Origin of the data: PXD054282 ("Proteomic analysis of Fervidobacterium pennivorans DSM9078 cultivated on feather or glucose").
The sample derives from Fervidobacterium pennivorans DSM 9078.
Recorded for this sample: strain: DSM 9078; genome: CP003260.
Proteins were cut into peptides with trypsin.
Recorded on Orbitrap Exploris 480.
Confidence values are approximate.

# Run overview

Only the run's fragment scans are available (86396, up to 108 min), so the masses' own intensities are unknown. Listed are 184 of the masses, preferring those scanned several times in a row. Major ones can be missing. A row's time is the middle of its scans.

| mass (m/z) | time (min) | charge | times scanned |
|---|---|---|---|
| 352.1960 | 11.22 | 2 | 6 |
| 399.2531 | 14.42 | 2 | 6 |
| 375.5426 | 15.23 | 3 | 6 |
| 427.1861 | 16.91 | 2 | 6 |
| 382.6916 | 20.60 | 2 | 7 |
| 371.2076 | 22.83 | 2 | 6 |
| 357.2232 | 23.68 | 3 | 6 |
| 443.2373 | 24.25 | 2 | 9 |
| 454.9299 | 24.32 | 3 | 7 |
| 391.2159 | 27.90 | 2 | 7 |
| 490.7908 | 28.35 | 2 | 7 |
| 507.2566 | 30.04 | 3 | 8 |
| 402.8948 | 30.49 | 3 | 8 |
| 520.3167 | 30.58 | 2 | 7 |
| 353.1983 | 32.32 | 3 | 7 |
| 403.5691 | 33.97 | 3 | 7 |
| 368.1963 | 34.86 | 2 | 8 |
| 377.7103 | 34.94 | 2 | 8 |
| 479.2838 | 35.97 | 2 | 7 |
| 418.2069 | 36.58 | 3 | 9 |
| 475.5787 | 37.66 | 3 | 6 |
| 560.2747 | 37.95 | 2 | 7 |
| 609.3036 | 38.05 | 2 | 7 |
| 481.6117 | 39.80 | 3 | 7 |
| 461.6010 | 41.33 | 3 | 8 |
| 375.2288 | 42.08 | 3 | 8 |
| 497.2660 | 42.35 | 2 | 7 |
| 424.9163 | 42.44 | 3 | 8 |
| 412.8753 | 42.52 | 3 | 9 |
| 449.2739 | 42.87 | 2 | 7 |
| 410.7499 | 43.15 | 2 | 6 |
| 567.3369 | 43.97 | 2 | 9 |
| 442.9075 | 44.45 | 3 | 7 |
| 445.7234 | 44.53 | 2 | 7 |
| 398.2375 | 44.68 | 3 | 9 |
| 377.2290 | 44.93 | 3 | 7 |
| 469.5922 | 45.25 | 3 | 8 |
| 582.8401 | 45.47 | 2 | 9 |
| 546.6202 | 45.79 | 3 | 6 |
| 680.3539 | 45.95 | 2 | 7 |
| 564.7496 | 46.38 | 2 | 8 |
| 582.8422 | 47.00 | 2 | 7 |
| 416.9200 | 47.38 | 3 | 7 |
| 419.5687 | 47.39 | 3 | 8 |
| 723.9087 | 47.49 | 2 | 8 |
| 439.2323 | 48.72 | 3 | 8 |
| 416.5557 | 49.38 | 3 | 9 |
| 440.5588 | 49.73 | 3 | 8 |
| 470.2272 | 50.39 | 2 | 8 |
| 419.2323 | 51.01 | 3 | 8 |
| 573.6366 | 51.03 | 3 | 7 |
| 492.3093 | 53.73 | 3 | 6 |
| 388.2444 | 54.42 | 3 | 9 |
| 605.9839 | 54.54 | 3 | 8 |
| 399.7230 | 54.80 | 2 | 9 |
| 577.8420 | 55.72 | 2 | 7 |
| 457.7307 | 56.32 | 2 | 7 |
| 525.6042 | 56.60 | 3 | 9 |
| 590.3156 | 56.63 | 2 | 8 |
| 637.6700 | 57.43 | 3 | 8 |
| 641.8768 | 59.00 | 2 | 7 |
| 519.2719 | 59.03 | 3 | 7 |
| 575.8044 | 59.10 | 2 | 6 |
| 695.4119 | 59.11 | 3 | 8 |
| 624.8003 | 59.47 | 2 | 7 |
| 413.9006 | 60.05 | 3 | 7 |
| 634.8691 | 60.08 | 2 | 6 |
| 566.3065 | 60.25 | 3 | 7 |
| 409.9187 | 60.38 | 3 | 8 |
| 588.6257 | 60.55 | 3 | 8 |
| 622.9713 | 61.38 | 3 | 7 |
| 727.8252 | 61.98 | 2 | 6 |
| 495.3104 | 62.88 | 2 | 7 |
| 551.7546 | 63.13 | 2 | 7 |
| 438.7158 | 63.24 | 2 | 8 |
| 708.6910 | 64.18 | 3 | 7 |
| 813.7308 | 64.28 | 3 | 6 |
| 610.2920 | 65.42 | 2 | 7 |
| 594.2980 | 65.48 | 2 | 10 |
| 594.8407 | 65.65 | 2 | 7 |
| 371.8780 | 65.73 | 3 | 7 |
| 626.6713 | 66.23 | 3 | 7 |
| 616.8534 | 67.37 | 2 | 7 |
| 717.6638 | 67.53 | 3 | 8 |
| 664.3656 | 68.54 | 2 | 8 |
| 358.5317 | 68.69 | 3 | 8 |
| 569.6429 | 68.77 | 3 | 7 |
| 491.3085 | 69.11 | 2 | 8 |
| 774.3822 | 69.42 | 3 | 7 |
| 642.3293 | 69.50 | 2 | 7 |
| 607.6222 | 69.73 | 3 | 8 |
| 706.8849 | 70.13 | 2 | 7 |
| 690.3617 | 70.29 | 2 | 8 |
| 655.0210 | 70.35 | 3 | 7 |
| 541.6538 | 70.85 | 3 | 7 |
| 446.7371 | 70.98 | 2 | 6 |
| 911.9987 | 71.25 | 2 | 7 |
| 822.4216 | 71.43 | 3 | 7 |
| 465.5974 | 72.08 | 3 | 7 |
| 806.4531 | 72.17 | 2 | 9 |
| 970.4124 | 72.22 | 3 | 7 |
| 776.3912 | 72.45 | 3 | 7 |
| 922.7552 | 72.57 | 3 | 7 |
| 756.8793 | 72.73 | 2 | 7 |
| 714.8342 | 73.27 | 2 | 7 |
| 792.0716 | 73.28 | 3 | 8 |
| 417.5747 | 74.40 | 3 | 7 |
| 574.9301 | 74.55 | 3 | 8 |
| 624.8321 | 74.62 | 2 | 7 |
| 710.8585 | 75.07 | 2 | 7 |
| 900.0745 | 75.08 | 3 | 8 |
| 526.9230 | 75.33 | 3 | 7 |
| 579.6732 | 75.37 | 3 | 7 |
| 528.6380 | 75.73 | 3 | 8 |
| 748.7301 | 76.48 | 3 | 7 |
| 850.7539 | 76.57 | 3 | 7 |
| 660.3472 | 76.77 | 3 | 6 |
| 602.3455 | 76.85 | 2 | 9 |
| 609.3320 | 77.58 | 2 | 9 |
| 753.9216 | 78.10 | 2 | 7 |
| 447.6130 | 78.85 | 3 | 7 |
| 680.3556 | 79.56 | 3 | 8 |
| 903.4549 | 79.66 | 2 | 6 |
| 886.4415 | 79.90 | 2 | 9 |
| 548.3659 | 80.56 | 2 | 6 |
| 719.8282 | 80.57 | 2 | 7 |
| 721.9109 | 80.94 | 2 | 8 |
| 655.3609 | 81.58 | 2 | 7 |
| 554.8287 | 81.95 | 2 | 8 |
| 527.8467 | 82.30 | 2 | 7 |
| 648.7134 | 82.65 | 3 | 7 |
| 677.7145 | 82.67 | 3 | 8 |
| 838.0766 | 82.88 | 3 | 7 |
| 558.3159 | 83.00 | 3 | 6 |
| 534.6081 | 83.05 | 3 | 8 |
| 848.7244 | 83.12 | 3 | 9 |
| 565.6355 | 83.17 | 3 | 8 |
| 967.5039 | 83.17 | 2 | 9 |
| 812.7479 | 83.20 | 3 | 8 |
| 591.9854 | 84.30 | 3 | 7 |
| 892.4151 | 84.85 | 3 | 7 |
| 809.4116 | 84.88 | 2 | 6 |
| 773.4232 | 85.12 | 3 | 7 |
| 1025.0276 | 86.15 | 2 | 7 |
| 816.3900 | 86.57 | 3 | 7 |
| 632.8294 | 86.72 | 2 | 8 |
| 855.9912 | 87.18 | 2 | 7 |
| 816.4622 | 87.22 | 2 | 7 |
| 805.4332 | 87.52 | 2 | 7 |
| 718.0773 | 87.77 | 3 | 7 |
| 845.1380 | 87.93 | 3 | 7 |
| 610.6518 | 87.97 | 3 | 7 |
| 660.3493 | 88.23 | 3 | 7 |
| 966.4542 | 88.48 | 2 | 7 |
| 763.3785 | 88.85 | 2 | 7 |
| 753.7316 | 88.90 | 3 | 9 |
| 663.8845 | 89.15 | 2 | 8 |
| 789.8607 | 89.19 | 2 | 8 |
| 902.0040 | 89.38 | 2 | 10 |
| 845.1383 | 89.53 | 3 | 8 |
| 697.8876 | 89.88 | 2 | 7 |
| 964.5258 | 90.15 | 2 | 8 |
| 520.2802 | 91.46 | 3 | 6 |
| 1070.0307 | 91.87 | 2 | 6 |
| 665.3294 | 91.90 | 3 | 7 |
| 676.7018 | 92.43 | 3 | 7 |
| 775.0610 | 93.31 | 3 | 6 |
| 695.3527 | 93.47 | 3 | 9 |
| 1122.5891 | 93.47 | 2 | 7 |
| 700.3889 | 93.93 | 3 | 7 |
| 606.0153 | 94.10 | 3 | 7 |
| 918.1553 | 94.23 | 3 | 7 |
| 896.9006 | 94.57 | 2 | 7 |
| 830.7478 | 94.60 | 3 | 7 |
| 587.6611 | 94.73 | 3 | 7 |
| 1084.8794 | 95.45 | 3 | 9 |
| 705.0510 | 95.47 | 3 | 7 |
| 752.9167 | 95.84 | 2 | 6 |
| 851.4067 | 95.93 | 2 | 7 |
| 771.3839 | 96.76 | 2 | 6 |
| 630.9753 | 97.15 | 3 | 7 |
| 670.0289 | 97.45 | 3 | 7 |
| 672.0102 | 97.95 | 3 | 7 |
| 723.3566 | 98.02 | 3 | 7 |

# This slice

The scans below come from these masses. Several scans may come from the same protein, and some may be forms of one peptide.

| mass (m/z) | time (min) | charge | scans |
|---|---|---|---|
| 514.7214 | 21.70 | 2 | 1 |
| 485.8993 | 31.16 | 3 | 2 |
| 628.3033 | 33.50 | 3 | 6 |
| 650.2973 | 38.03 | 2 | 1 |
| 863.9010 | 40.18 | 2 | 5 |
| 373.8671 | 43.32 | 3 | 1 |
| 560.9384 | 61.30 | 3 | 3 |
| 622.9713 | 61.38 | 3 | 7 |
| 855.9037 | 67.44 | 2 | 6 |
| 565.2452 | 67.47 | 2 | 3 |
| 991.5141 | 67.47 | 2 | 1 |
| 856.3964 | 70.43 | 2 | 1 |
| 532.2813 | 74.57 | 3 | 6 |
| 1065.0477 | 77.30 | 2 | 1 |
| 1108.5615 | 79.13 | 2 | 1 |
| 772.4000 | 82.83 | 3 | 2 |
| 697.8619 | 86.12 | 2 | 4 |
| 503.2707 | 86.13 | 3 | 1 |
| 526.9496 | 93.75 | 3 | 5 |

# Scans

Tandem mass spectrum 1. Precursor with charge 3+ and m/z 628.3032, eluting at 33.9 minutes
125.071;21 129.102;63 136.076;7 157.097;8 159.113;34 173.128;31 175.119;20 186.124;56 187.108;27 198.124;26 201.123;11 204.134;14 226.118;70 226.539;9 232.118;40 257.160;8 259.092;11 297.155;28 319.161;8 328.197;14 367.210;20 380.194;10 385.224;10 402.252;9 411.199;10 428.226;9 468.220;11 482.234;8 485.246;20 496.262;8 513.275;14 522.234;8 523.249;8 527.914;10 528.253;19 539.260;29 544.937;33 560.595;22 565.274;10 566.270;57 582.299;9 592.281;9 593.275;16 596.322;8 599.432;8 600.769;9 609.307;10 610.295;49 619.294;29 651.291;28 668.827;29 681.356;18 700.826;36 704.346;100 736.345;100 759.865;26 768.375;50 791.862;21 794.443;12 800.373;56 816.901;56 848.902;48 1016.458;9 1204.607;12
Fragment annotation: imm(Y) (136.076), a2 (159.113), y1 (175.119), b2 (187.108), internal PQA (297.155), y14^3+ (566.270), y9^2+ (600.769), y10-CH4SO^2+ (619.294), y10^2+ (651.291), y11-CH4SO^2+ (668.827), y11^2+ (700.826), y12-CH4SO^2+ (704.346), y12^2+ (736.345), y13-CH4SO^2+ (768.375), y13-NH3^2+ (791.862), y13^2+ (800.373), y14-CH4SO^2+ (816.901), y14^2+ (848.902)
Top hit: VSPQAVTTYM[+15.9949]EEEARR 99%
Protein: Carbohydrate ABC transporter substrate-binding protein, CUT1 family (Ferpe_0504, H9UAU9)

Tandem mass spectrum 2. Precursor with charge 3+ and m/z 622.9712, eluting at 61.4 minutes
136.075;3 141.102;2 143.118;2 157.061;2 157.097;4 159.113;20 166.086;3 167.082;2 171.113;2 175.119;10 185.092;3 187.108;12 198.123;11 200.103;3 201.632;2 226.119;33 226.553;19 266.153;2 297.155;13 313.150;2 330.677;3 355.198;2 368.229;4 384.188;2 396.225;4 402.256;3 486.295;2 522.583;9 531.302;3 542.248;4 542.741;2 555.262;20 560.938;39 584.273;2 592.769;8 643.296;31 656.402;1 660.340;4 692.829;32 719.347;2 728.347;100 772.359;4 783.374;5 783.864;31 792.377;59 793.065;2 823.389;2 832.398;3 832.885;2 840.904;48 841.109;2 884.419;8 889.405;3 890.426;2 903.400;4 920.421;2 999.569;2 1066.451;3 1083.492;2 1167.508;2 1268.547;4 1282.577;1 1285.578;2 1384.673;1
Relative to scan 1, the neutral mass is about 16.00 Da lighter. The peaks in common include that scan's b2 and y1. Shifted by that mass, divided by the ion's charge: that scan's y9^2+ to 592.769, y10^2+ to 643.296, y11^2+ to 692.829, y12^2+ to 728.347, y13^2+ to 792.377.
Fragment annotation: imm(Y) (136.075), internal AV-CO (143.118), internal SP-CO (157.097), a2 (159.113), internal SP-H2O (167.082), internal AV (171.113), y1 (175.119), internal SP (185.092), b2 (187.108), internal PQ-CO (198.123), internal QA (200.103), y3^2+ (201.632), internal PQ (226.119), y4^2+ (266.153), internal PQA (297.155), internal SPQ (313.150), y5^2+ (330.677), internal SPQA (384.188), internal PQAV (396.225), y3 (402.256), y4 (531.302), y8^2+ (542.248), y14^3+ (560.938), y9^2+ (592.769), y10^2+ (643.296), y5 (660.340), y11^2+ (692.829), y12-H2O^2+ (719.347), y12^2+ (728.347), y6-NH3 (772.359), y13-H2O^2+ (783.374), y13-NH3^2+ (783.864), y13^2+ (792.377), y14-NH3^2+ (832.398), y14^2+ (840.904), y15^2+ (884.419), y7-NH3 (903.400), y7 (920.421), y8-NH3 (1066.451), y8 (1083.492), y9-NH3 (1167.508), y10-NH3 (1268.547), y10 (1285.578)
Top hit: VSPQAVTTYMEEEARR 99%
Protein: Carbohydrate ABC transporter substrate-binding protein, CUT1 family (Ferpe_0504, H9UAU9)

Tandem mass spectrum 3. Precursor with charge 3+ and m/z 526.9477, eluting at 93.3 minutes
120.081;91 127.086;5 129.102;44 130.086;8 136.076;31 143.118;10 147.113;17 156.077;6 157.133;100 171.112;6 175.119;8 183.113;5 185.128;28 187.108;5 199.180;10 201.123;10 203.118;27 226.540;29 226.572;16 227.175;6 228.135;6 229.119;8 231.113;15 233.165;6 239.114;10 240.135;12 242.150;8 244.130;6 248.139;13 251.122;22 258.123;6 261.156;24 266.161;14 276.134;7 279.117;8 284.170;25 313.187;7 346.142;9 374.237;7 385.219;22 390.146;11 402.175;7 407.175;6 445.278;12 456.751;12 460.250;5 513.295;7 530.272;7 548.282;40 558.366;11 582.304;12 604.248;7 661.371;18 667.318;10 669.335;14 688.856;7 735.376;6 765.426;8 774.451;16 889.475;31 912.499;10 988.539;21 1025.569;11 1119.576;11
Fragment annotation: imm(F) (120.081), y1-H2O (129.102), y1-NH3 (130.086), imm(Y) (136.076), y1 (147.113), a2 (157.133), b2 (185.128), internal LI-CO (199.180), internal DL-CO (201.123), internal LI (227.175), internal DL (229.119), internal TH (239.114), internal LQ (242.150), internal QF-CO (248.139), internal FM-CO (251.122), y2-H2O (266.161), internal QF (276.134), internal FM (279.117), y2 (284.170), b3 (313.187), internal MVD (346.142), y3 (385.219), internal YTH (402.175), internal QFM (407.175), b4 (460.250), y4-H2O (530.272), y4 (548.282), y5 (661.371), y11-H2O^2+ (688.856), y6 (774.451), y7 (889.475), y8 (988.539), y9 (1119.576)
Top hit: ALQFMVDLIYTHK 99%
Protein: Carbohydrate ABC transporter substrate-binding protein, CUT1 family (Ferpe_0504, H9UAU9)

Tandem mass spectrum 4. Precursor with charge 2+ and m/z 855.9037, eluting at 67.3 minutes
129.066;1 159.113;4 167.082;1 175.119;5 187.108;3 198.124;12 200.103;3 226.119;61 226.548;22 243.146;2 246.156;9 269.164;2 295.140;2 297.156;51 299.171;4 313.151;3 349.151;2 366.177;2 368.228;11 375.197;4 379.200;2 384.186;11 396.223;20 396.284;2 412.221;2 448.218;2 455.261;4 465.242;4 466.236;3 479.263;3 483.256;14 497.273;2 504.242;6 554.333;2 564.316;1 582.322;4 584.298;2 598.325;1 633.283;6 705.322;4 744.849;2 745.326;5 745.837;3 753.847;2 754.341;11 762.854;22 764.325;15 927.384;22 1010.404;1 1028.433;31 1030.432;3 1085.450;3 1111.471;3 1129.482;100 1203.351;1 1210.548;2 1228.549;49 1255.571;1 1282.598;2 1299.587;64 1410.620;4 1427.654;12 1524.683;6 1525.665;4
Relative to scan 2, this peptide measures about 156.10 Da lighter. Shared peaks include scan 2's b2 and y1. Shifted by that mass: that scan's y3 to 246.156 (y2 here), y4 to 375.197 (y3 here), y5 to 504.242 (y4 here), y7 to 764.325 (y6 here), y8 to 927.384 (y7 here).
Fragment annotation: a2 (159.113), y1 (175.119), b2 (187.108), internal PQ-CO (198.124), internal QA (200.103), internal PQ (226.119), y2 (246.156), internal SPQ-H2O (295.140), internal PQA (297.156), internal QAV (299.171), internal SPQ (313.151), y3 (375.197), internal SPQA (384.186), internal PQAV (396.223), b4 (412.221), a5 (455.261), b5-H2O (465.242), b5 (483.256), internal PQAVT (497.273), y4 (504.242), a6 (554.333), b6-H2O (564.316), b6 (582.322), y5 (633.283), y12-H2O^2+ (705.322), y13-H2O^2+ (753.847), y13-NH3^2+ (754.341), y13^2+ (762.854), y6 (764.325), y7 (927.384), y8 (1028.433), y9-H2O (1111.471), y9 (1129.482), y10-H2O (1210.548), y10 (1228.549), y11 (1299.587), y12-NH3 (1410.620), y12 (1427.654), y13 (1524.683)
Top hit: VSPQAVTTYMEEEAR 99%
Protein: Carbohydrate ABC transporter substrate-binding protein, CUT1 family (Ferpe_0504, H9UAU9)

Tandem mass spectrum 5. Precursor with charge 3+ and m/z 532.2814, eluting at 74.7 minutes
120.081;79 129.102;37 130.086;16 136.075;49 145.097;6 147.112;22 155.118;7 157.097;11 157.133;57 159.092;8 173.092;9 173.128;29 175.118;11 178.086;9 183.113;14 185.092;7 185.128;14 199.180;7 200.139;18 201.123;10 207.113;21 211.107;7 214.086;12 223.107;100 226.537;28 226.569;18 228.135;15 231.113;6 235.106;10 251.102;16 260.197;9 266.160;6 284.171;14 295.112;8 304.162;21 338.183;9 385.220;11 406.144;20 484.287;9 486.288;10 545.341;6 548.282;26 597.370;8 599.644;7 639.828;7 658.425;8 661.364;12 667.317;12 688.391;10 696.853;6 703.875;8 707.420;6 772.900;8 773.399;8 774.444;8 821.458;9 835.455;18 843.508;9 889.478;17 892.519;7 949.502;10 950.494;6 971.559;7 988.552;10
Compared with scan 3, this peptide measures about 16.00 Da heavier. Shared peaks include that scan's y1, y2, y3, y4, y5, y6, y7 and y8.
Fragment annotation: imm(F) (120.081), y1-H2O (129.102), y1-NH3 (130.086), imm(Y) (136.075), y1 (147.112), a2 (157.133), b2 (185.128), y2-H2O (266.160), y2 (284.171), y3 (385.220), y4 (548.282), y5 (661.364), y11-H2O^2+ (696.853), y6 (774.444), y7 (889.478), y8 (988.552)
Top hit: ALQFM[+15.9949]VDLIYTHK 99%
Protein: Carbohydrate ABC transporter substrate-binding protein, CUT1 family (Ferpe_0504, H9UAU9)

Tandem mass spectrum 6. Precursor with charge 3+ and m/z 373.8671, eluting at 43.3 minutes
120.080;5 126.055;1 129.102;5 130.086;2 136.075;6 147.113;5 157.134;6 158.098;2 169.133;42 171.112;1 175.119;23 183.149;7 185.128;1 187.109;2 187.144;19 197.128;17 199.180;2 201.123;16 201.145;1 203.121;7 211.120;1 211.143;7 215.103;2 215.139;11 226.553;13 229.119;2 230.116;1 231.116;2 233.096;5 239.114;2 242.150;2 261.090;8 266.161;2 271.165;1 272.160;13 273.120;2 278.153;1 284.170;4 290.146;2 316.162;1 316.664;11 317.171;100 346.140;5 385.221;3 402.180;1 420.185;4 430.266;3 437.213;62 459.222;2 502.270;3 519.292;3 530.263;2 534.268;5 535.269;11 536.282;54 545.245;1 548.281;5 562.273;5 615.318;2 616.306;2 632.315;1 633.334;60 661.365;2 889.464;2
Relative to scan 3, this peptide measures about 459.24 Da lighter. The peaks in common include that scan's y1, y2, y3, y4, y5 and y7.
Fragment annotation: y1-H2O (129.102), y1-NH3 (130.086), imm(Y) (136.075), y1 (147.113), a2 (203.121), b2 (231.116), y2-H2O (266.161), y2 (284.170), b3 (346.140), y3 (385.221), b4 (459.222), y4-H2O (530.263), y4 (548.281), y5 (661.365), y7 (889.464)
Top hit: MVDLIYTHK 90%
Protein: Carbohydrate ABC transporter substrate-binding protein, CUT1 family (Ferpe_0504, H9UAU9)

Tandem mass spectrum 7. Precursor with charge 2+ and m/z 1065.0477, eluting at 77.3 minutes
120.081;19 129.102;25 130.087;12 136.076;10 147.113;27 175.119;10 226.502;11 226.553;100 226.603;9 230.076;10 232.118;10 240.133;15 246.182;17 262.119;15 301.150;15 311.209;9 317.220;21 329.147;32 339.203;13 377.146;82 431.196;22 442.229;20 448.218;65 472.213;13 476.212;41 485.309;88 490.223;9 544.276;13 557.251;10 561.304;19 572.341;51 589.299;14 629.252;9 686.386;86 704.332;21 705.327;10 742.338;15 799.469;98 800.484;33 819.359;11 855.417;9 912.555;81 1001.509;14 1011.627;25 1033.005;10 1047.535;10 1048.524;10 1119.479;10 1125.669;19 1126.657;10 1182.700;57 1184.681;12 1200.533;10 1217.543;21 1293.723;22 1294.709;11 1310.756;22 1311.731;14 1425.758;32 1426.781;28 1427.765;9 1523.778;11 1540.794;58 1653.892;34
Fragment annotation: imm(F) (120.081), y1-H2O (129.102), y1-NH3 (130.087), y1 (147.113), internal GGD (230.076), internal PAA (240.133), y2 (246.182), b3 (262.119), y3 (317.220), internal GGDV (329.147), internal PAAV (339.203), b4 (377.146), a5 (448.218), b5 (476.212), y5 (485.309), a6 (561.304), y6 (572.341), b6 (589.299), y7 (686.386), b7 (704.332), y8 (799.469), b8 (819.359), y9 (912.555), y10 (1011.627), y11 (1125.669), y12 (1182.700), b12-NH3 (1200.533), b12 (1217.543), y13-NH3 (1293.723), y13 (1310.756), y14 (1425.758), y15-NH3 (1523.778), y15 (1540.794), y16 (1653.892)
Top hit: FGGDVLDDQGNVIINSPAAVK 99%
Protein: Carbohydrate ABC transporter substrate-binding protein, CUT1 family (Ferpe_0504, H9UAU9)

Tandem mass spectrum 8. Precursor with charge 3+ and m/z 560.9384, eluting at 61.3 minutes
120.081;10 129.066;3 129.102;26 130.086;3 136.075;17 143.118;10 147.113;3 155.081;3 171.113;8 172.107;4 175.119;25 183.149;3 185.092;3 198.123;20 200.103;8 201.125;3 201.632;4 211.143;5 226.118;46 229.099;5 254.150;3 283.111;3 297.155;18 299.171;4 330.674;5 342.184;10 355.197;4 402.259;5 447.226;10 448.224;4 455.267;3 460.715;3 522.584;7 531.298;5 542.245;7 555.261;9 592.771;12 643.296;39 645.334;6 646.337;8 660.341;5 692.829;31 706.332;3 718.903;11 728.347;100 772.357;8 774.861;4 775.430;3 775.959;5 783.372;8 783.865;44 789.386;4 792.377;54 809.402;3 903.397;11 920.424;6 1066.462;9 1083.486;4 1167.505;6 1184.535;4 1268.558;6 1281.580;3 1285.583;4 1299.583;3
Relative to scan 2, the neutral mass is about 186.10 Da lighter. Recurring here: scan 2's y8, y8^2+, y9^2+, y10, y10^2+, y11^2+, y12^2+ and y13^2+.
Fragment annotation: imm(Y) (136.075), internal AV-CO (143.118), internal AV (171.113), internal QA-CO (172.107), y1 (175.119), a2 (198.123), internal QA (200.103), internal VT (201.125), y3^2+ (201.632), b2 (226.118), b3 (297.155), internal QAV (299.171), y5^2+ (330.674), y3 (402.259), y7^2+ (460.715), y4 (531.298), y8^2+ (542.245), prec-NH3^3+ (555.261), y9^2+ (592.771), y10^2+ (643.296), y5 (660.341), y11^2+ (692.829), y12^2+ (728.347), y6-NH3 (772.357), y13-H2O^2+ (783.372), y13-NH3^2+ (783.865), y6 (789.386), y13^2+ (792.377), y7-NH3 (903.397), y7 (920.424), y8-NH3 (1066.462), y8 (1083.486), y9-NH3 (1167.505), y9 (1184.535), y10-NH3 (1268.558), y10 (1285.583)
Top hit: PQAVTTYMEEEARR 99%
Protein: Carbohydrate ABC transporter substrate-binding protein, CUT1 family (Ferpe_0504, H9UAU9)

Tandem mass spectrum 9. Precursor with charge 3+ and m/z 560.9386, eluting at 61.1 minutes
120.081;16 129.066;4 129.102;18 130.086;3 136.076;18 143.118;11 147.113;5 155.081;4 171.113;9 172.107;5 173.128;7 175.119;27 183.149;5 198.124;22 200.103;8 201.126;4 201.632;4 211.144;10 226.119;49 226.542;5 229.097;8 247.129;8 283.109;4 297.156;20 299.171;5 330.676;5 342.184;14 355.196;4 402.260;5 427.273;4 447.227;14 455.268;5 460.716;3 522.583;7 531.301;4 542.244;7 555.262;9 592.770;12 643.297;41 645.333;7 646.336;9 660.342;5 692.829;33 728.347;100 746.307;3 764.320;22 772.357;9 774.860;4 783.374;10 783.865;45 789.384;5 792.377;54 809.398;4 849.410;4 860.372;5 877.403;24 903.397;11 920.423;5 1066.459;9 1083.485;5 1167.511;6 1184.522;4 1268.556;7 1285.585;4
Same precursor as scan 8 and at about the same time. Shared peaks include scan 8's y8, y8^2+, y9^2+, y10, y10^2+, y11^2+, y12^2+ and y13^2+.
Fragment annotation: imm(Y) (136.076), internal AV-CO (143.118), internal AV (171.113), internal QA-CO (172.107), y1 (175.119), a2 (198.124), internal QA (200.103), y3^2+ (201.632), b2 (226.119), b3 (297.156), internal QAV (299.171), y5^2+ (330.676), y3 (402.260), y7^2+ (460.716), y4 (531.301), y8^2+ (542.244), prec-NH3^3+ (555.262), y9^2+ (592.770), y10^2+ (643.297), y5 (660.342), y11^2+ (692.829), y12^2+ (728.347), y6-NH3 (772.357), y13-H2O^2+ (783.374), y13-NH3^2+ (783.865), y6 (789.384), y13^2+ (792.377), y7-NH3 (903.397), y7 (920.423), y8-NH3 (1066.459), y8 (1083.485), y9-NH3 (1167.511), y10-NH3 (1268.556), y10 (1285.585)
Top hit: PQAVTTYMEEEARR 99%
Protein: Carbohydrate ABC transporter substrate-binding protein, CUT1 family (Ferpe_0504, H9UAU9)

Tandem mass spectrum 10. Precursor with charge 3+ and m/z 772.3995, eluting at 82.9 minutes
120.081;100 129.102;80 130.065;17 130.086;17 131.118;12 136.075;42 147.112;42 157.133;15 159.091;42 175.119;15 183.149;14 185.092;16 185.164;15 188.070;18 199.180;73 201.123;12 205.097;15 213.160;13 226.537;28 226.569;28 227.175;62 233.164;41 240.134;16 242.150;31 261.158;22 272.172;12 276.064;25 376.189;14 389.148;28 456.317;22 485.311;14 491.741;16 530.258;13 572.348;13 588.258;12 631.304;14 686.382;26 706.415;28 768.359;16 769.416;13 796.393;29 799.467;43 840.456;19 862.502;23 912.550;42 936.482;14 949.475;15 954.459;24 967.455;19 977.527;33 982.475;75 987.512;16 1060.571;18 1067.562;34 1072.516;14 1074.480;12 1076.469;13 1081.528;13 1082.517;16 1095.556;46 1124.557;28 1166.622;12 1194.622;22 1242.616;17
Relative to scan 7, this peptide measures about 186.10 Da heavier. The peaks in common include scan 7's y1, y5, y7, y8 and y9.
Fragment annotation: imm(F) (120.081), y1-H2O (129.102), y1-NH3 (130.086), y1 (147.112), y5 (485.311), y7 (686.382), y8 (799.467), y9 (912.550)
Top hit: VSFGGDVLDDQGNVIINSPAAVK 90%
Protein: Carbohydrate ABC transporter substrate-binding protein, CUT1 family (Ferpe_0504, H9UAU9)

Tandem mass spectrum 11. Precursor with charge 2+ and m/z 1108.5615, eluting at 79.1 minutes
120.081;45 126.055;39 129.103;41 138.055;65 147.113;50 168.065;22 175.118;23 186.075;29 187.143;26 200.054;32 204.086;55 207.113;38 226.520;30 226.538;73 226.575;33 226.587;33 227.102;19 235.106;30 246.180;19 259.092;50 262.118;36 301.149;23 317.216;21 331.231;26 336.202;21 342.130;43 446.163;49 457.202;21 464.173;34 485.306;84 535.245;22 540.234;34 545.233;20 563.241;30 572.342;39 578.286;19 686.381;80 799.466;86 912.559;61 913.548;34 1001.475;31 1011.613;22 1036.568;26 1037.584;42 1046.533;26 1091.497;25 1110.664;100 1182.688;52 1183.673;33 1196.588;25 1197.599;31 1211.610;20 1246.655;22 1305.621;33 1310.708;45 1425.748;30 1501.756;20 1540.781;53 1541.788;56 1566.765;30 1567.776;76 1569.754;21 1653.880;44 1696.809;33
Relative to scan 7, the neutral mass is about 87.03 Da heavier. The peaks in common include that scan's y7, y8, y9, y10, y12, y14, y15 and y16. Shifted by that mass: scan 7's b4 to 464.173 (b5 here), b5 to 563.241 (b6 here).
Fragment annotation: imm(F) (120.081), y1-H2O (129.103), y1 (147.113), a2 (207.113), b2 (235.106), y2 (246.180), internal FGG (262.118), y3 (317.216), b5-H2O (446.163), b5 (464.173), y5 (485.306), a6 (535.245), b6-H2O (545.233), b6 (563.241), y6 (572.342), y7 (686.381), y8 (799.466), y9 (912.559), y10 (1011.613), y12 (1182.688), y14 (1425.748), y15 (1540.781), y15 M+1 (1541.788), y16 (1653.880)
Top hit: SFGGDVLDDQGNVIINSPAAVK 99%
Protein: Carbohydrate ABC transporter substrate-binding protein, CUT1 family (Ferpe_0504, H9UAU9)

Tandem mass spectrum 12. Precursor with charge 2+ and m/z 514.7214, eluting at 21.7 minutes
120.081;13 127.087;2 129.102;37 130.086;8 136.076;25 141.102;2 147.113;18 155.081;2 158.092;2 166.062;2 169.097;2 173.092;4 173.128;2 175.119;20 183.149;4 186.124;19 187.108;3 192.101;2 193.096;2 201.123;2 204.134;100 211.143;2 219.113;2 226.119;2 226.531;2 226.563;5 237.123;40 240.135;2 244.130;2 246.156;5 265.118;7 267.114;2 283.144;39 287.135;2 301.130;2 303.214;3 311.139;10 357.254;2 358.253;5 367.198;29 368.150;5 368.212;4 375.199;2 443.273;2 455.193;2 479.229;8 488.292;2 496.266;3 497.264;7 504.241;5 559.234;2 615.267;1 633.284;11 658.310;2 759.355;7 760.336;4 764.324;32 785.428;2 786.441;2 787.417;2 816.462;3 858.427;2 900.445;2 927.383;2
Against scan 4, the neutral mass is about 682.36 Da lighter. The peaks in common include scan 4's y1, y2, y3, y4, y5, y6 and y7.
Fragment annotation: imm(Y) (136.076), y1-NH3 (158.092), y1 (175.119), a2 (237.123), y2 (246.156), b2 (265.118), y3 (375.199), y7-H2O^2+ (455.193), y4 (504.241), y5 (633.284), y6 (764.324), y7 (927.383)
Top hit: TYMEEEAR 99%
Protein: Carbohydrate ABC transporter substrate-binding protein, CUT1 family (Ferpe_0504, H9UAU9)

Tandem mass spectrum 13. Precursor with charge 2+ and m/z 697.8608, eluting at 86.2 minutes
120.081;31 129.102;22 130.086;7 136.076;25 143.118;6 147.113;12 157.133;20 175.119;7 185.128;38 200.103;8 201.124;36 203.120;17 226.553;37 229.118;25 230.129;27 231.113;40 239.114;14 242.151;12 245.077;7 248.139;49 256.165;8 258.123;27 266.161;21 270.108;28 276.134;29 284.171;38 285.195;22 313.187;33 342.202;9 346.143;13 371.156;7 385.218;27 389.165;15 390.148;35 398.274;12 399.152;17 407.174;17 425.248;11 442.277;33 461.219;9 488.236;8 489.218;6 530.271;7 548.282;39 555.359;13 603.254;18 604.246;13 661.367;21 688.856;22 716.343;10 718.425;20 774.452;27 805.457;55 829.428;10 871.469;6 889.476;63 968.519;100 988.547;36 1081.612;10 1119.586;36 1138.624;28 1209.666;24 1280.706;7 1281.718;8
Against scan 3, the neutral mass is about 184.11 Da lighter. Recurring here: that scan's y2, y3, y4, y5, y6, y7, y8 and y9. Shifted by that mass: that scan's b4 to 276.134 (b2 here).
Fragment annotation: imm(F) (120.081), y1-H2O (129.102), y1-NH3 (130.086), imm(Y) (136.076), y1 (147.113), internal DL-CO (201.124), internal DL (229.118), internal TH (239.114), a2 (248.139), b2-H2O (258.123), y2-H2O (266.161), b2 (276.134), y2 (284.171), internal DLI (342.202), internal MVD (346.143), y3 (385.218), b3-H2O (389.165), b3-NH3 (390.148), b3 (407.174), b4-H2O (488.236), b4-NH3 (489.218), y4-H2O (530.271), y4 (548.282), b5-H2O (603.254), b5-NH3 (604.246), y5 (661.367), prec-H2O^2+ (688.856), b6-H2O (716.343), y6 (774.452), b7-H2O (829.428), y7-H2O (871.469), y7 (889.476), y8 (988.547), y9 (1119.586)
Top hit: QFMVDLIYTHK 99%
Protein: Carbohydrate ABC transporter substrate-binding protein, CUT1 family (Ferpe_0504, H9UAU9)

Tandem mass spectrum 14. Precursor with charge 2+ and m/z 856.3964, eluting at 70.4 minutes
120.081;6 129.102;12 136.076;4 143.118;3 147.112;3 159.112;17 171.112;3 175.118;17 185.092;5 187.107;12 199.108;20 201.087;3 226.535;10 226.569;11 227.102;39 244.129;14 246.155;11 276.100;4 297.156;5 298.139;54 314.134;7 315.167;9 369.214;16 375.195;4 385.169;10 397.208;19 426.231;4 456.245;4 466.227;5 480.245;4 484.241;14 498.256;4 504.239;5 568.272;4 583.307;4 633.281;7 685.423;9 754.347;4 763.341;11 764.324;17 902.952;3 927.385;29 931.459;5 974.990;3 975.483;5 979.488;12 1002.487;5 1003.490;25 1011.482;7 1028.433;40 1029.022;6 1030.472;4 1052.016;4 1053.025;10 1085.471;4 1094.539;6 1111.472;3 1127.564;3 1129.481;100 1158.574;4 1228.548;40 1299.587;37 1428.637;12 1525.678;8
Compared with scan 4, this peptide measures about 0.99 Da heavier. Recurring here: scan 4's y4, y5, y6, y7, y8, y9, y10 and y11. Shifted by that mass, divided by the ion's charge: scan 4's b5 to 484.241, b6 to 583.307, y12 to 1428.637, y13 to 1525.678, y13^2+ to 763.341.
Fragment annotation: imm(Y) (136.076), internal AV-CO (143.118), a2 (159.112), internal AV (171.112), y1 (175.118), internal SP (185.092), b2 (187.107), internal PQ[+0.9840]-CO (199.108), internal Q[+0.9840]A (201.087), internal PQ[+0.9840] (227.102), y2 (246.155), internal PQ[+0.9840]A (298.139), internal SPQ[+0.9840] (314.134), y3 (375.195), internal SPQ[+0.9840]A (385.169), internal PQ[+0.9840]AV (397.208), a5 (456.245), b5-H2O (466.227), b5 (484.241), internal PQ[+0.9840]AVT (498.256), y4 (504.239), b6 (583.307), y5 (633.281), y13^2+ (763.341), y6 (764.324), y7 (927.385), y8 (1028.433), y9-H2O (1111.472), y9 (1129.481), y10 (1228.548), y11 (1299.587), y12 (1428.637), y13 (1525.678)
Top hit: VSPQ[+0.9840]AVTTYMEEEAR 99%
Protein: Carbohydrate ABC transporter substrate-binding protein, CUT1 family (Ferpe_0504, H9UAU9)

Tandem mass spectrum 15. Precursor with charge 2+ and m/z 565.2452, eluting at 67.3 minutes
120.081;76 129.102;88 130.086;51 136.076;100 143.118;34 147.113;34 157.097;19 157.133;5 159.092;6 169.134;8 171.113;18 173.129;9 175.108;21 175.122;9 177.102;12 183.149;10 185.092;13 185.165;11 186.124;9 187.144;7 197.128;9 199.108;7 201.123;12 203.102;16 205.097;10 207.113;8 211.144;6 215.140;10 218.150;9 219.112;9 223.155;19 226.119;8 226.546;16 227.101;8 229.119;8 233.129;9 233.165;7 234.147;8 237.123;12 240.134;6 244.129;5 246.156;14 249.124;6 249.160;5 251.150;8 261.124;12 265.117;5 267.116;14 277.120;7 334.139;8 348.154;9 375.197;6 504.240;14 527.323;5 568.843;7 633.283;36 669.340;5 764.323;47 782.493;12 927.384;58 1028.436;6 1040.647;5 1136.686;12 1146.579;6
Compared with scan 12, the neutral mass is about 101.05 Da heavier. Shared peaks include that scan's y1, y2, y3, y4, y5, y6 and y7.
Fragment annotation: imm(Y) (136.076), a2 (175.108), y1 (175.122), b2-H2O (185.092), b2 (203.102), y2 (246.156), b3-H2O (348.154), y3 (375.197), y4 (504.240), y5 (633.283), y6 (764.323), y7 (927.384), y8 (1028.436)
Top hit: TTYMEEEAR 99%
Protein: Carbohydrate ABC transporter substrate-binding protein, CUT1 family (Ferpe_0504, H9UAU9)

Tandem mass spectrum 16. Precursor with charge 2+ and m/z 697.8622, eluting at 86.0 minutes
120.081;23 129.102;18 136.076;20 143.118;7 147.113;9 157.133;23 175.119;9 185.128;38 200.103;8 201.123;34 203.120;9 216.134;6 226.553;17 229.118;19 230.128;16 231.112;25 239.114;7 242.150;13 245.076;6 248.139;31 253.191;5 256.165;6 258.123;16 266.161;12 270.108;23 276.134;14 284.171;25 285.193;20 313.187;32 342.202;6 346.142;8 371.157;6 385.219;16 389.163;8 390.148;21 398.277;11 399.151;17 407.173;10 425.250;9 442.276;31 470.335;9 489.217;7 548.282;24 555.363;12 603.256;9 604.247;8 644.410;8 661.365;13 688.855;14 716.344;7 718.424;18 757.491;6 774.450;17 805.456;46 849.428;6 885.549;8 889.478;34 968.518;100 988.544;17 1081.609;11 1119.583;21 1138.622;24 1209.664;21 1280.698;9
Same precursor as scan 13 and at about the same time. The peaks in common include that scan's y2, y3, y4, y5, y6, y7, y8 and y9.
Fragment annotation: imm(F) (120.081), y1-H2O (129.102), imm(Y) (136.076), y1 (147.113), a2 (248.139), b2-H2O (258.123), y2-H2O (266.161), b2 (276.134), y2 (284.171), internal DLI (342.202), internal MVD (346.142), y3 (385.219), b3-H2O (389.163), b3-NH3 (390.148), b3 (407.173), b4-NH3 (489.217), y4 (548.282), b5-H2O (603.256), b5-NH3 (604.247), y5 (661.365), prec-H2O^2+ (688.855), b6-H2O (716.344), y6 (774.450), y7 (889.478), y8 (988.544), y9 (1119.583)
Top hit: QFMVDLIYTHK 99%
Protein: Carbohydrate ABC transporter substrate-binding protein, CUT1 family (Ferpe_0504, H9UAU9)

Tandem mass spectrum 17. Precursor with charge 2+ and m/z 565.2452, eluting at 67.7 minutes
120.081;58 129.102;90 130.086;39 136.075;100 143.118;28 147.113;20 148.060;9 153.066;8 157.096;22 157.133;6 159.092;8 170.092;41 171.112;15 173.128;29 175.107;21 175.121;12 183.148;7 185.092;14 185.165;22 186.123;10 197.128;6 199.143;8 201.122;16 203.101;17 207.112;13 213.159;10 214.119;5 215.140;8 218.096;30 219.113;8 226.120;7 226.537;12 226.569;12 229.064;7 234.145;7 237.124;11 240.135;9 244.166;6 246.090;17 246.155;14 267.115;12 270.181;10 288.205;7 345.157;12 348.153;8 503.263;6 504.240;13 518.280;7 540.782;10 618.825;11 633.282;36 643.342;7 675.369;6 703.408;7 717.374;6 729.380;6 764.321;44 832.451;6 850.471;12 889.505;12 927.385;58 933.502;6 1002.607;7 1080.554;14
Same precursor as scan 15 and at about the same time. The peaks in common include scan 15's b2, y1, y2, y4, y5, y6 and y7.
Fragment annotation: imm(Y) (136.075), a2 (175.107), y1 (175.121), b2-H2O (185.092), b2 (203.101), y2 (246.155), b3-H2O (348.153), y4 (504.240), y5 (633.282), y6 (764.321), y7 (927.385)
Top hit: TTYMEEEAR 99%
Protein: Carbohydrate ABC transporter substrate-binding protein, CUT1 family (Ferpe_0504, H9UAU9)

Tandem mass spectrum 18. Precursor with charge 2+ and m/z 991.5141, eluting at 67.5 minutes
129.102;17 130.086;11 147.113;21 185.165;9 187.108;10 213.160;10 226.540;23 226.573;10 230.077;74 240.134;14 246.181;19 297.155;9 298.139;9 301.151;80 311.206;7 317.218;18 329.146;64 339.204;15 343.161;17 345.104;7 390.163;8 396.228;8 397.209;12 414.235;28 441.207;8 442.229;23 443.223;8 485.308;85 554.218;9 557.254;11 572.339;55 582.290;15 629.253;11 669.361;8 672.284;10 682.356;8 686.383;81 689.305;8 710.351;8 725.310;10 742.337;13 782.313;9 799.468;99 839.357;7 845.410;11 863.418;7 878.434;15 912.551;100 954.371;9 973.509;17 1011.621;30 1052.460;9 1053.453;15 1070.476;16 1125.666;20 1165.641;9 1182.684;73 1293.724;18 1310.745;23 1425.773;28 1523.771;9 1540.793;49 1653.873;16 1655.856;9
Compared with scan 7, the neutral mass is about 147.07 Da lighter. The peaks in common include scan 7's y9, y10, y11, y12, y13, y14, y15 and y16. Shifted by that mass: scan 7's b4 to 230.077 (b3 here), b5 to 329.146 (b4 here), b6 to 442.229 (b5 here), b7 to 557.254 (b6 here), b8 to 672.284 (b7 here).
Fragment annotation: y1-H2O (129.102), y1-NH3 (130.086), y1 (147.113), internal VL-CO (185.165), internal VL (213.160), b3 (230.077), internal PAA (240.134), y2 (246.181), a4 (301.151), y3 (317.218), b4 (329.146), internal PAAV (339.204), a5 (414.235), b5 (442.229), y5 (485.308), b6 (557.254), y6 (572.339), y7-NH3 (669.361), b7 (672.284), y7 (686.383), y8 (799.468), b9-H2O (839.357), y9 (912.551), b10-NH3 (954.371), y10 (1011.621), b11-H2O (1052.460), b11-NH3 (1053.453), b11 (1070.476), y11 (1125.666), y12 (1182.684), y13-NH3 (1293.724), y13 (1310.745), y14 (1425.773), y15-NH3 (1523.771), y15 (1540.793), y16 (1653.873)
Top hit: GGDVLDDQGNVIINSPAAVK 99%
Protein: Carbohydrate ABC transporter substrate-binding protein, CUT1 family (Ferpe_0504, H9UAU9)

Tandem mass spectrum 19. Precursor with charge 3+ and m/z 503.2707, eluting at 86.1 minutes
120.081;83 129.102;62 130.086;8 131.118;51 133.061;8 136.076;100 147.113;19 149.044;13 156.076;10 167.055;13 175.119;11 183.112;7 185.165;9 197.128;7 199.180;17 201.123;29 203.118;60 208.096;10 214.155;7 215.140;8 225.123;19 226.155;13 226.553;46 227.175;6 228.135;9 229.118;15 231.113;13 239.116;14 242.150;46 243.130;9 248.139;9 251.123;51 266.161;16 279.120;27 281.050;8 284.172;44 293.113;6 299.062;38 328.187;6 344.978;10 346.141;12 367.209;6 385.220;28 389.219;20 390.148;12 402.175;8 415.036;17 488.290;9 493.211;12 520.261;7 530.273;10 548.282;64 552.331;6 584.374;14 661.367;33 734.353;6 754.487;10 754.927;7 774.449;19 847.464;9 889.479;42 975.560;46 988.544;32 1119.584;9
Relative to scan 3, this peptide measures about 71.03 Da lighter. The peaks in common include that scan's y2, y3, y4, y5, y6, y7, y8 and y9. Shifted by that mass: scan 3's b3 to 242.150 (b2 here), b4 to 389.219 (b3 here).
Fragment annotation: imm(F) (120.081), y1-H2O (129.102), y1-NH3 (130.086), imm(Y) (136.076), y1 (147.113), internal LI-CO (199.180), internal DL-CO (201.123), a2 (214.155), b2-NH3 (225.123), internal LI (227.175), internal DL (229.118), internal TH (239.116), b2 (242.150), y2-H2O (266.161), y2 (284.172), internal VDL (328.187), internal MVD (346.141), y3-H2O (367.209), y3 (385.220), b3 (389.219), internal YTH (402.175), internal FMVD (493.211), b4 (520.261), y4-H2O (530.273), y4 (548.282), y5 (661.367), b6 (734.353), y6 (774.449), y7 (889.479), y8 (988.544), y9 (1119.584)
Top hit: LQFMVDLIYTHK 99%
Protein: Carbohydrate ABC transporter substrate-binding protein, CUT1 family (Ferpe_0504, H9UAU9)

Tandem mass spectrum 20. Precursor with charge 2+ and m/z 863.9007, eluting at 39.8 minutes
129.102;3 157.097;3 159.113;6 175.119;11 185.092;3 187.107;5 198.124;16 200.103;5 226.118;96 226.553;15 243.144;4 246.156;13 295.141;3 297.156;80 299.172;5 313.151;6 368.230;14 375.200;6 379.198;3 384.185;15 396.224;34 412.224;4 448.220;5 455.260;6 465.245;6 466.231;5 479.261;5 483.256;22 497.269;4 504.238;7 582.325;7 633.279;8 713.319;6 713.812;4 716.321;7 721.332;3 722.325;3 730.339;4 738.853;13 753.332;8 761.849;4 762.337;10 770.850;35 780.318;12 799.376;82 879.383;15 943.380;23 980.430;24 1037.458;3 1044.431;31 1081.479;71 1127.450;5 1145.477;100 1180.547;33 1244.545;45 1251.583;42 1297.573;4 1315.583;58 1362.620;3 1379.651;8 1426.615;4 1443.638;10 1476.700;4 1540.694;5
Compared with scan 4, this peptide measures about 15.99 Da heavier. Shared peaks include scan 4's b2, b5, b6, y1, y2, y3, y4 and y5. Moved by the same mass: scan 4's y6 to 780.318, y7 to 943.380, y8 to 1044.431, y9 to 1145.477, y10 to 1244.545.
Fragment annotation: internal SP-CO (157.097), a2 (159.113), y1 (175.119), internal SP (185.092), b2 (187.107), internal PQ-CO (198.124), internal QA (200.103), internal PQ (226.118), y2 (246.156), internal SPQ-H2O (295.141), internal PQA (297.156), internal QAV (299.172), internal SPQ (313.151), y3 (375.200), internal SPQA (384.185), internal PQAV (396.224), a5 (455.260), b5-H2O (465.245), b5-NH3 (466.231), b5 (483.256), internal PQAVT (497.269), y4 (504.238), b6 (582.325), y5 (633.279), y12-H2O^2+ (713.319), y12-NH3^2+ (713.812), y6-CH4SO (716.321), y12^2+ (722.325), y13-CH4SO^2+ (738.853), y13-H2O^2+ (761.849), y13-NH3^2+ (762.337), y13^2+ (770.850), y6 (780.318), y7-CH4SO (879.383), y7 (943.380), y8-CH4SO (980.430), y8 (1044.431), y9-CH4SO (1081.479), y9 (1145.477), y10-CH4SO (1180.547), y10 (1244.545), y11-CH4SO (1251.583), y11-H2O (1297.573), y11 (1315.583), y12-CH4SO (1379.651), y12-NH3 (1426.615), y12 (1443.638), y13-CH4SO (1476.700), y13 (1540.694)
Top hit: VSPQAVTTYM[+15.9949]EEEAR 99%
Protein: Carbohydrate ABC transporter substrate-binding protein, CUT1 family (Ferpe_0504, H9UAU9)

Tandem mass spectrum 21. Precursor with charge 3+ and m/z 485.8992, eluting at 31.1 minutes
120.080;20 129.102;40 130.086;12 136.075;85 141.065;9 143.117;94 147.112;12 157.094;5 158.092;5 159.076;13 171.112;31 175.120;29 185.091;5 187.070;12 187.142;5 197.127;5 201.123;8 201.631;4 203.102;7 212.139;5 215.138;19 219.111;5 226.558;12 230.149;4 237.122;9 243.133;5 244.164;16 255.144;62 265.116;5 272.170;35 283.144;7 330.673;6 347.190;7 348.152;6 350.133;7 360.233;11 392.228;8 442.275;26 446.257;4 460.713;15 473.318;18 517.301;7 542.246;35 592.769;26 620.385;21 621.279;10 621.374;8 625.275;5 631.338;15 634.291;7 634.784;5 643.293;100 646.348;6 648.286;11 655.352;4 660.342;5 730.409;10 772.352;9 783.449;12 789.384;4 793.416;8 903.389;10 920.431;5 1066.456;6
Compared with scan 8, the neutral mass is about 225.12 Da lighter. Shared peaks include that scan's y5, y5^2+, y6, y7, y7^2+, y8^2+, y9^2+ and y10^2+.
Fragment annotation: imm(Y) (136.075), a2 (143.117), y1-NH3 (158.092), b2 (171.112), y1 (175.120), internal TT-H2O (185.091), internal VT (201.123), y3^2+ (201.631), internal TT (203.102), internal TY-CO (237.122), a3 (244.164), internal TY (265.116), y5^2+ (330.673), y7^2+ (460.713), y8^2+ (542.246), y9^2+ (592.769), y10-H2O^2+ (634.291), y10-NH3^2+ (634.784), y10^2+ (643.293), y5 (660.342), y6-NH3 (772.352), y6 (789.384), y7-NH3 (903.389), y7 (920.431), y8-NH3 (1066.456)
Top hit: AVTTYMEEEARR 99%
Protein: Carbohydrate ABC transporter substrate-binding protein, CUT1 family (Ferpe_0504, H9UAU9)

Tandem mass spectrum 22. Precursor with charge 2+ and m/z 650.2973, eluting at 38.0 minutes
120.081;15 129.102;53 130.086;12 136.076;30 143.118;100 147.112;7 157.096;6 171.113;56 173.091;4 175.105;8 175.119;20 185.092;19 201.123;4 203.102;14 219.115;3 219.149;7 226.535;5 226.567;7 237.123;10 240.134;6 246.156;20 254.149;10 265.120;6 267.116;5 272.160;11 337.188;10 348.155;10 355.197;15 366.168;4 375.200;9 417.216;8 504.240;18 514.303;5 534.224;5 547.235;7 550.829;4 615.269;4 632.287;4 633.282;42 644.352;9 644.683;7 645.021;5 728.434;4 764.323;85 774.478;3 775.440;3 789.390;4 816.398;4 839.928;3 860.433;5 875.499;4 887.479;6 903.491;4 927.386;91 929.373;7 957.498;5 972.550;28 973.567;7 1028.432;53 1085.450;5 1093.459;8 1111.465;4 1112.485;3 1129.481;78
Against scan 21, this peptide measures about 156.10 Da lighter. Recurring here: scan 21's b2 and y1. Shifted by that mass: that scan's y5 to 504.240 (y4 here), y6 to 633.282 (y5 here), y7 to 764.323 (y6 here).
Fragment annotation: imm(Y) (136.076), a2 (143.118), b2 (171.113), y1 (175.119), internal TT-H2O (185.092), internal VT (201.123), internal TT (203.102), internal TY-CO (237.123), y2 (246.156), b3-H2O (254.149), internal TY (265.120), b3 (272.160), internal TTY-H2O (348.155), b4-H2O (355.197), internal TTY (366.168), y3 (375.200), y4 (504.240), y5-H2O (615.269), y5 (633.282), y6 (764.323), y7 (927.386), y8 (1028.432), y9-H2O (1111.465), y9 (1129.481)
Top hit: AVTTYMEEEAR 99%
Protein: Carbohydrate ABC transporter substrate-binding protein, CUT1 family (Ferpe_0504, H9UAU9)

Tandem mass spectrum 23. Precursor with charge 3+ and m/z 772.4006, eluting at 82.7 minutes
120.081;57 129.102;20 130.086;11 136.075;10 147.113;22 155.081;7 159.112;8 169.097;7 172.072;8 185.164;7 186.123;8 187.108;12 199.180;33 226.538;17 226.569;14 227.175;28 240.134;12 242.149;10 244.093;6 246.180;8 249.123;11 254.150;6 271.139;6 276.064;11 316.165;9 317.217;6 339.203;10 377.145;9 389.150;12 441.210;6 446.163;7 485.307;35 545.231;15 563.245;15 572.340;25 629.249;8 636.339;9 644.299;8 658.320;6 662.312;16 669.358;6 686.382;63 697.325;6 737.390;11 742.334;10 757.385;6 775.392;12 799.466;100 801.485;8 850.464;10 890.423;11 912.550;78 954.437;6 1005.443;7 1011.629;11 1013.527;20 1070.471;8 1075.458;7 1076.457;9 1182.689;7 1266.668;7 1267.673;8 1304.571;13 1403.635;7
The same precursor as scan 10 and at about the same time. Shared peaks include that scan's y1, y5, y7, y8 and y9.
Fragment annotation: imm(F) (120.081), y1-H2O (129.102), y1-NH3 (130.086), y1 (147.113), y3^2+ (159.112), b2-H2O (169.097), internal GN (172.072), b2 (187.108), internal II-CO (199.180), internal II (227.175), internal PAA (240.134), internal AAV (242.149), internal DQ (244.093), y2 (246.180), internal GNV (271.139), b3-H2O (316.165), y3 (317.217), internal PAAV (339.203), internal FGGD (377.145), y5 (485.307), b6-H2O (545.231), b6 (563.245), y6 (572.340), b7-H2O (644.299), b7 (662.312), y7-NH3 (669.358), y7 (686.382), b8-H2O (757.385), b8 (775.392), y8 (799.466), b9 (890.423), y9 (912.550), b10 (1005.443), y12 (1182.689), b13 (1304.571), b14 (1403.635)
Top hit: VSFGGDVLDDQGNVIINSPAAVK 99%
Protein: Carbohydrate ABC transporter substrate-binding protein, CUT1 family (Ferpe_0504, H9UAU9)

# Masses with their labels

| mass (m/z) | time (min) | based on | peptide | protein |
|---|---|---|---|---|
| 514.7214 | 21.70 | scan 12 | TYMEEEAR | Carbohydrate ABC transporter substrate-binding protein, CUT1 family (H9UAU9) |
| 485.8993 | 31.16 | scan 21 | AVTTYMEEEARR | Carbohydrate ABC transporter substrate-binding protein, CUT1 family (H9UAU9) |
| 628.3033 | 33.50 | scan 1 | VSPQAVTTYM[+15.9949]EEEARR | Carbohydrate ABC transporter substrate-binding protein, CUT1 family (H9UAU9) |
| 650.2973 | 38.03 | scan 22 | AVTTYMEEEAR | Carbohydrate ABC transporter substrate-binding protein, CUT1 family (H9UAU9) |
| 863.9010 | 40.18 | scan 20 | VSPQAVTTYM[+15.9949]EEEAR | Carbohydrate ABC transporter substrate-binding protein, CUT1 family (H9UAU9) |
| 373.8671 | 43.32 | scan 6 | MVDLIYTHK | Carbohydrate ABC transporter substrate-binding protein, CUT1 family (H9UAU9) |
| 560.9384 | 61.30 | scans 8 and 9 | PQAVTTYMEEEARR | Carbohydrate ABC transporter substrate-binding protein, CUT1 family (H9UAU9) |
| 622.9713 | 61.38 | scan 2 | VSPQAVTTYMEEEARR | Carbohydrate ABC transporter substrate-binding protein, CUT1 family (H9UAU9) |
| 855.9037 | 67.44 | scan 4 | VSPQAVTTYMEEEAR | Carbohydrate ABC transporter substrate-binding protein, CUT1 family (H9UAU9) |
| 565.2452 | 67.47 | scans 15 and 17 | TTYMEEEAR | Carbohydrate ABC transporter substrate-binding protein, CUT1 family (H9UAU9) |
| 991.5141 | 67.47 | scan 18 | GGDVLDDQGNVIINSPAAVK | Carbohydrate ABC transporter substrate-binding protein, CUT1 family (H9UAU9) |
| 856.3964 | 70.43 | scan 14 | VSPQ[+0.9840]AVTTYMEEEAR | Carbohydrate ABC transporter substrate-binding protein, CUT1 family (H9UAU9) |
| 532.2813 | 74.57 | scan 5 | ALQFM[+15.9949]VDLIYTHK | Carbohydrate ABC transporter substrate-binding protein, CUT1 family (H9UAU9) |
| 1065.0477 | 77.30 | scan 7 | FGGDVLDDQGNVIINSPAAVK | Carbohydrate ABC transporter substrate-binding protein, CUT1 family (H9UAU9) |
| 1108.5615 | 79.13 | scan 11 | SFGGDVLDDQGNVIINSPAAVK | Carbohydrate ABC transporter substrate-binding protein, CUT1 family (H9UAU9) |
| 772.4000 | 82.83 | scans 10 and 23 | VSFGGDVLDDQGNVIINSPAAVK | Carbohydrate ABC transporter substrate-binding protein, CUT1 family (H9UAU9) |
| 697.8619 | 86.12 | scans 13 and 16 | QFMVDLIYTHK | Carbohydrate ABC transporter substrate-binding protein, CUT1 family (H9UAU9) |
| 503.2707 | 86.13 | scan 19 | LQFMVDLIYTHK | Carbohydrate ABC transporter substrate-binding protein, CUT1 family (H9UAU9) |
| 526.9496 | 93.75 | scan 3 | ALQFMVDLIYTHK | Carbohydrate ABC transporter substrate-binding protein, CUT1 family (H9UAU9) |

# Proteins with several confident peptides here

- Scans 1, 2, 3, 4, 5, 6, 7, 8, 9, 10, 11, 12, 13, 14, 15, 16, 17, 18, 19, 20, 21, 22 and 23: 15 peptides of Carbohydrate ABC transporter substrate-binding protein, CUT1 family (Ferpe_0504, H9UAU9). These scans cover residues 198-249 of its 416 residues.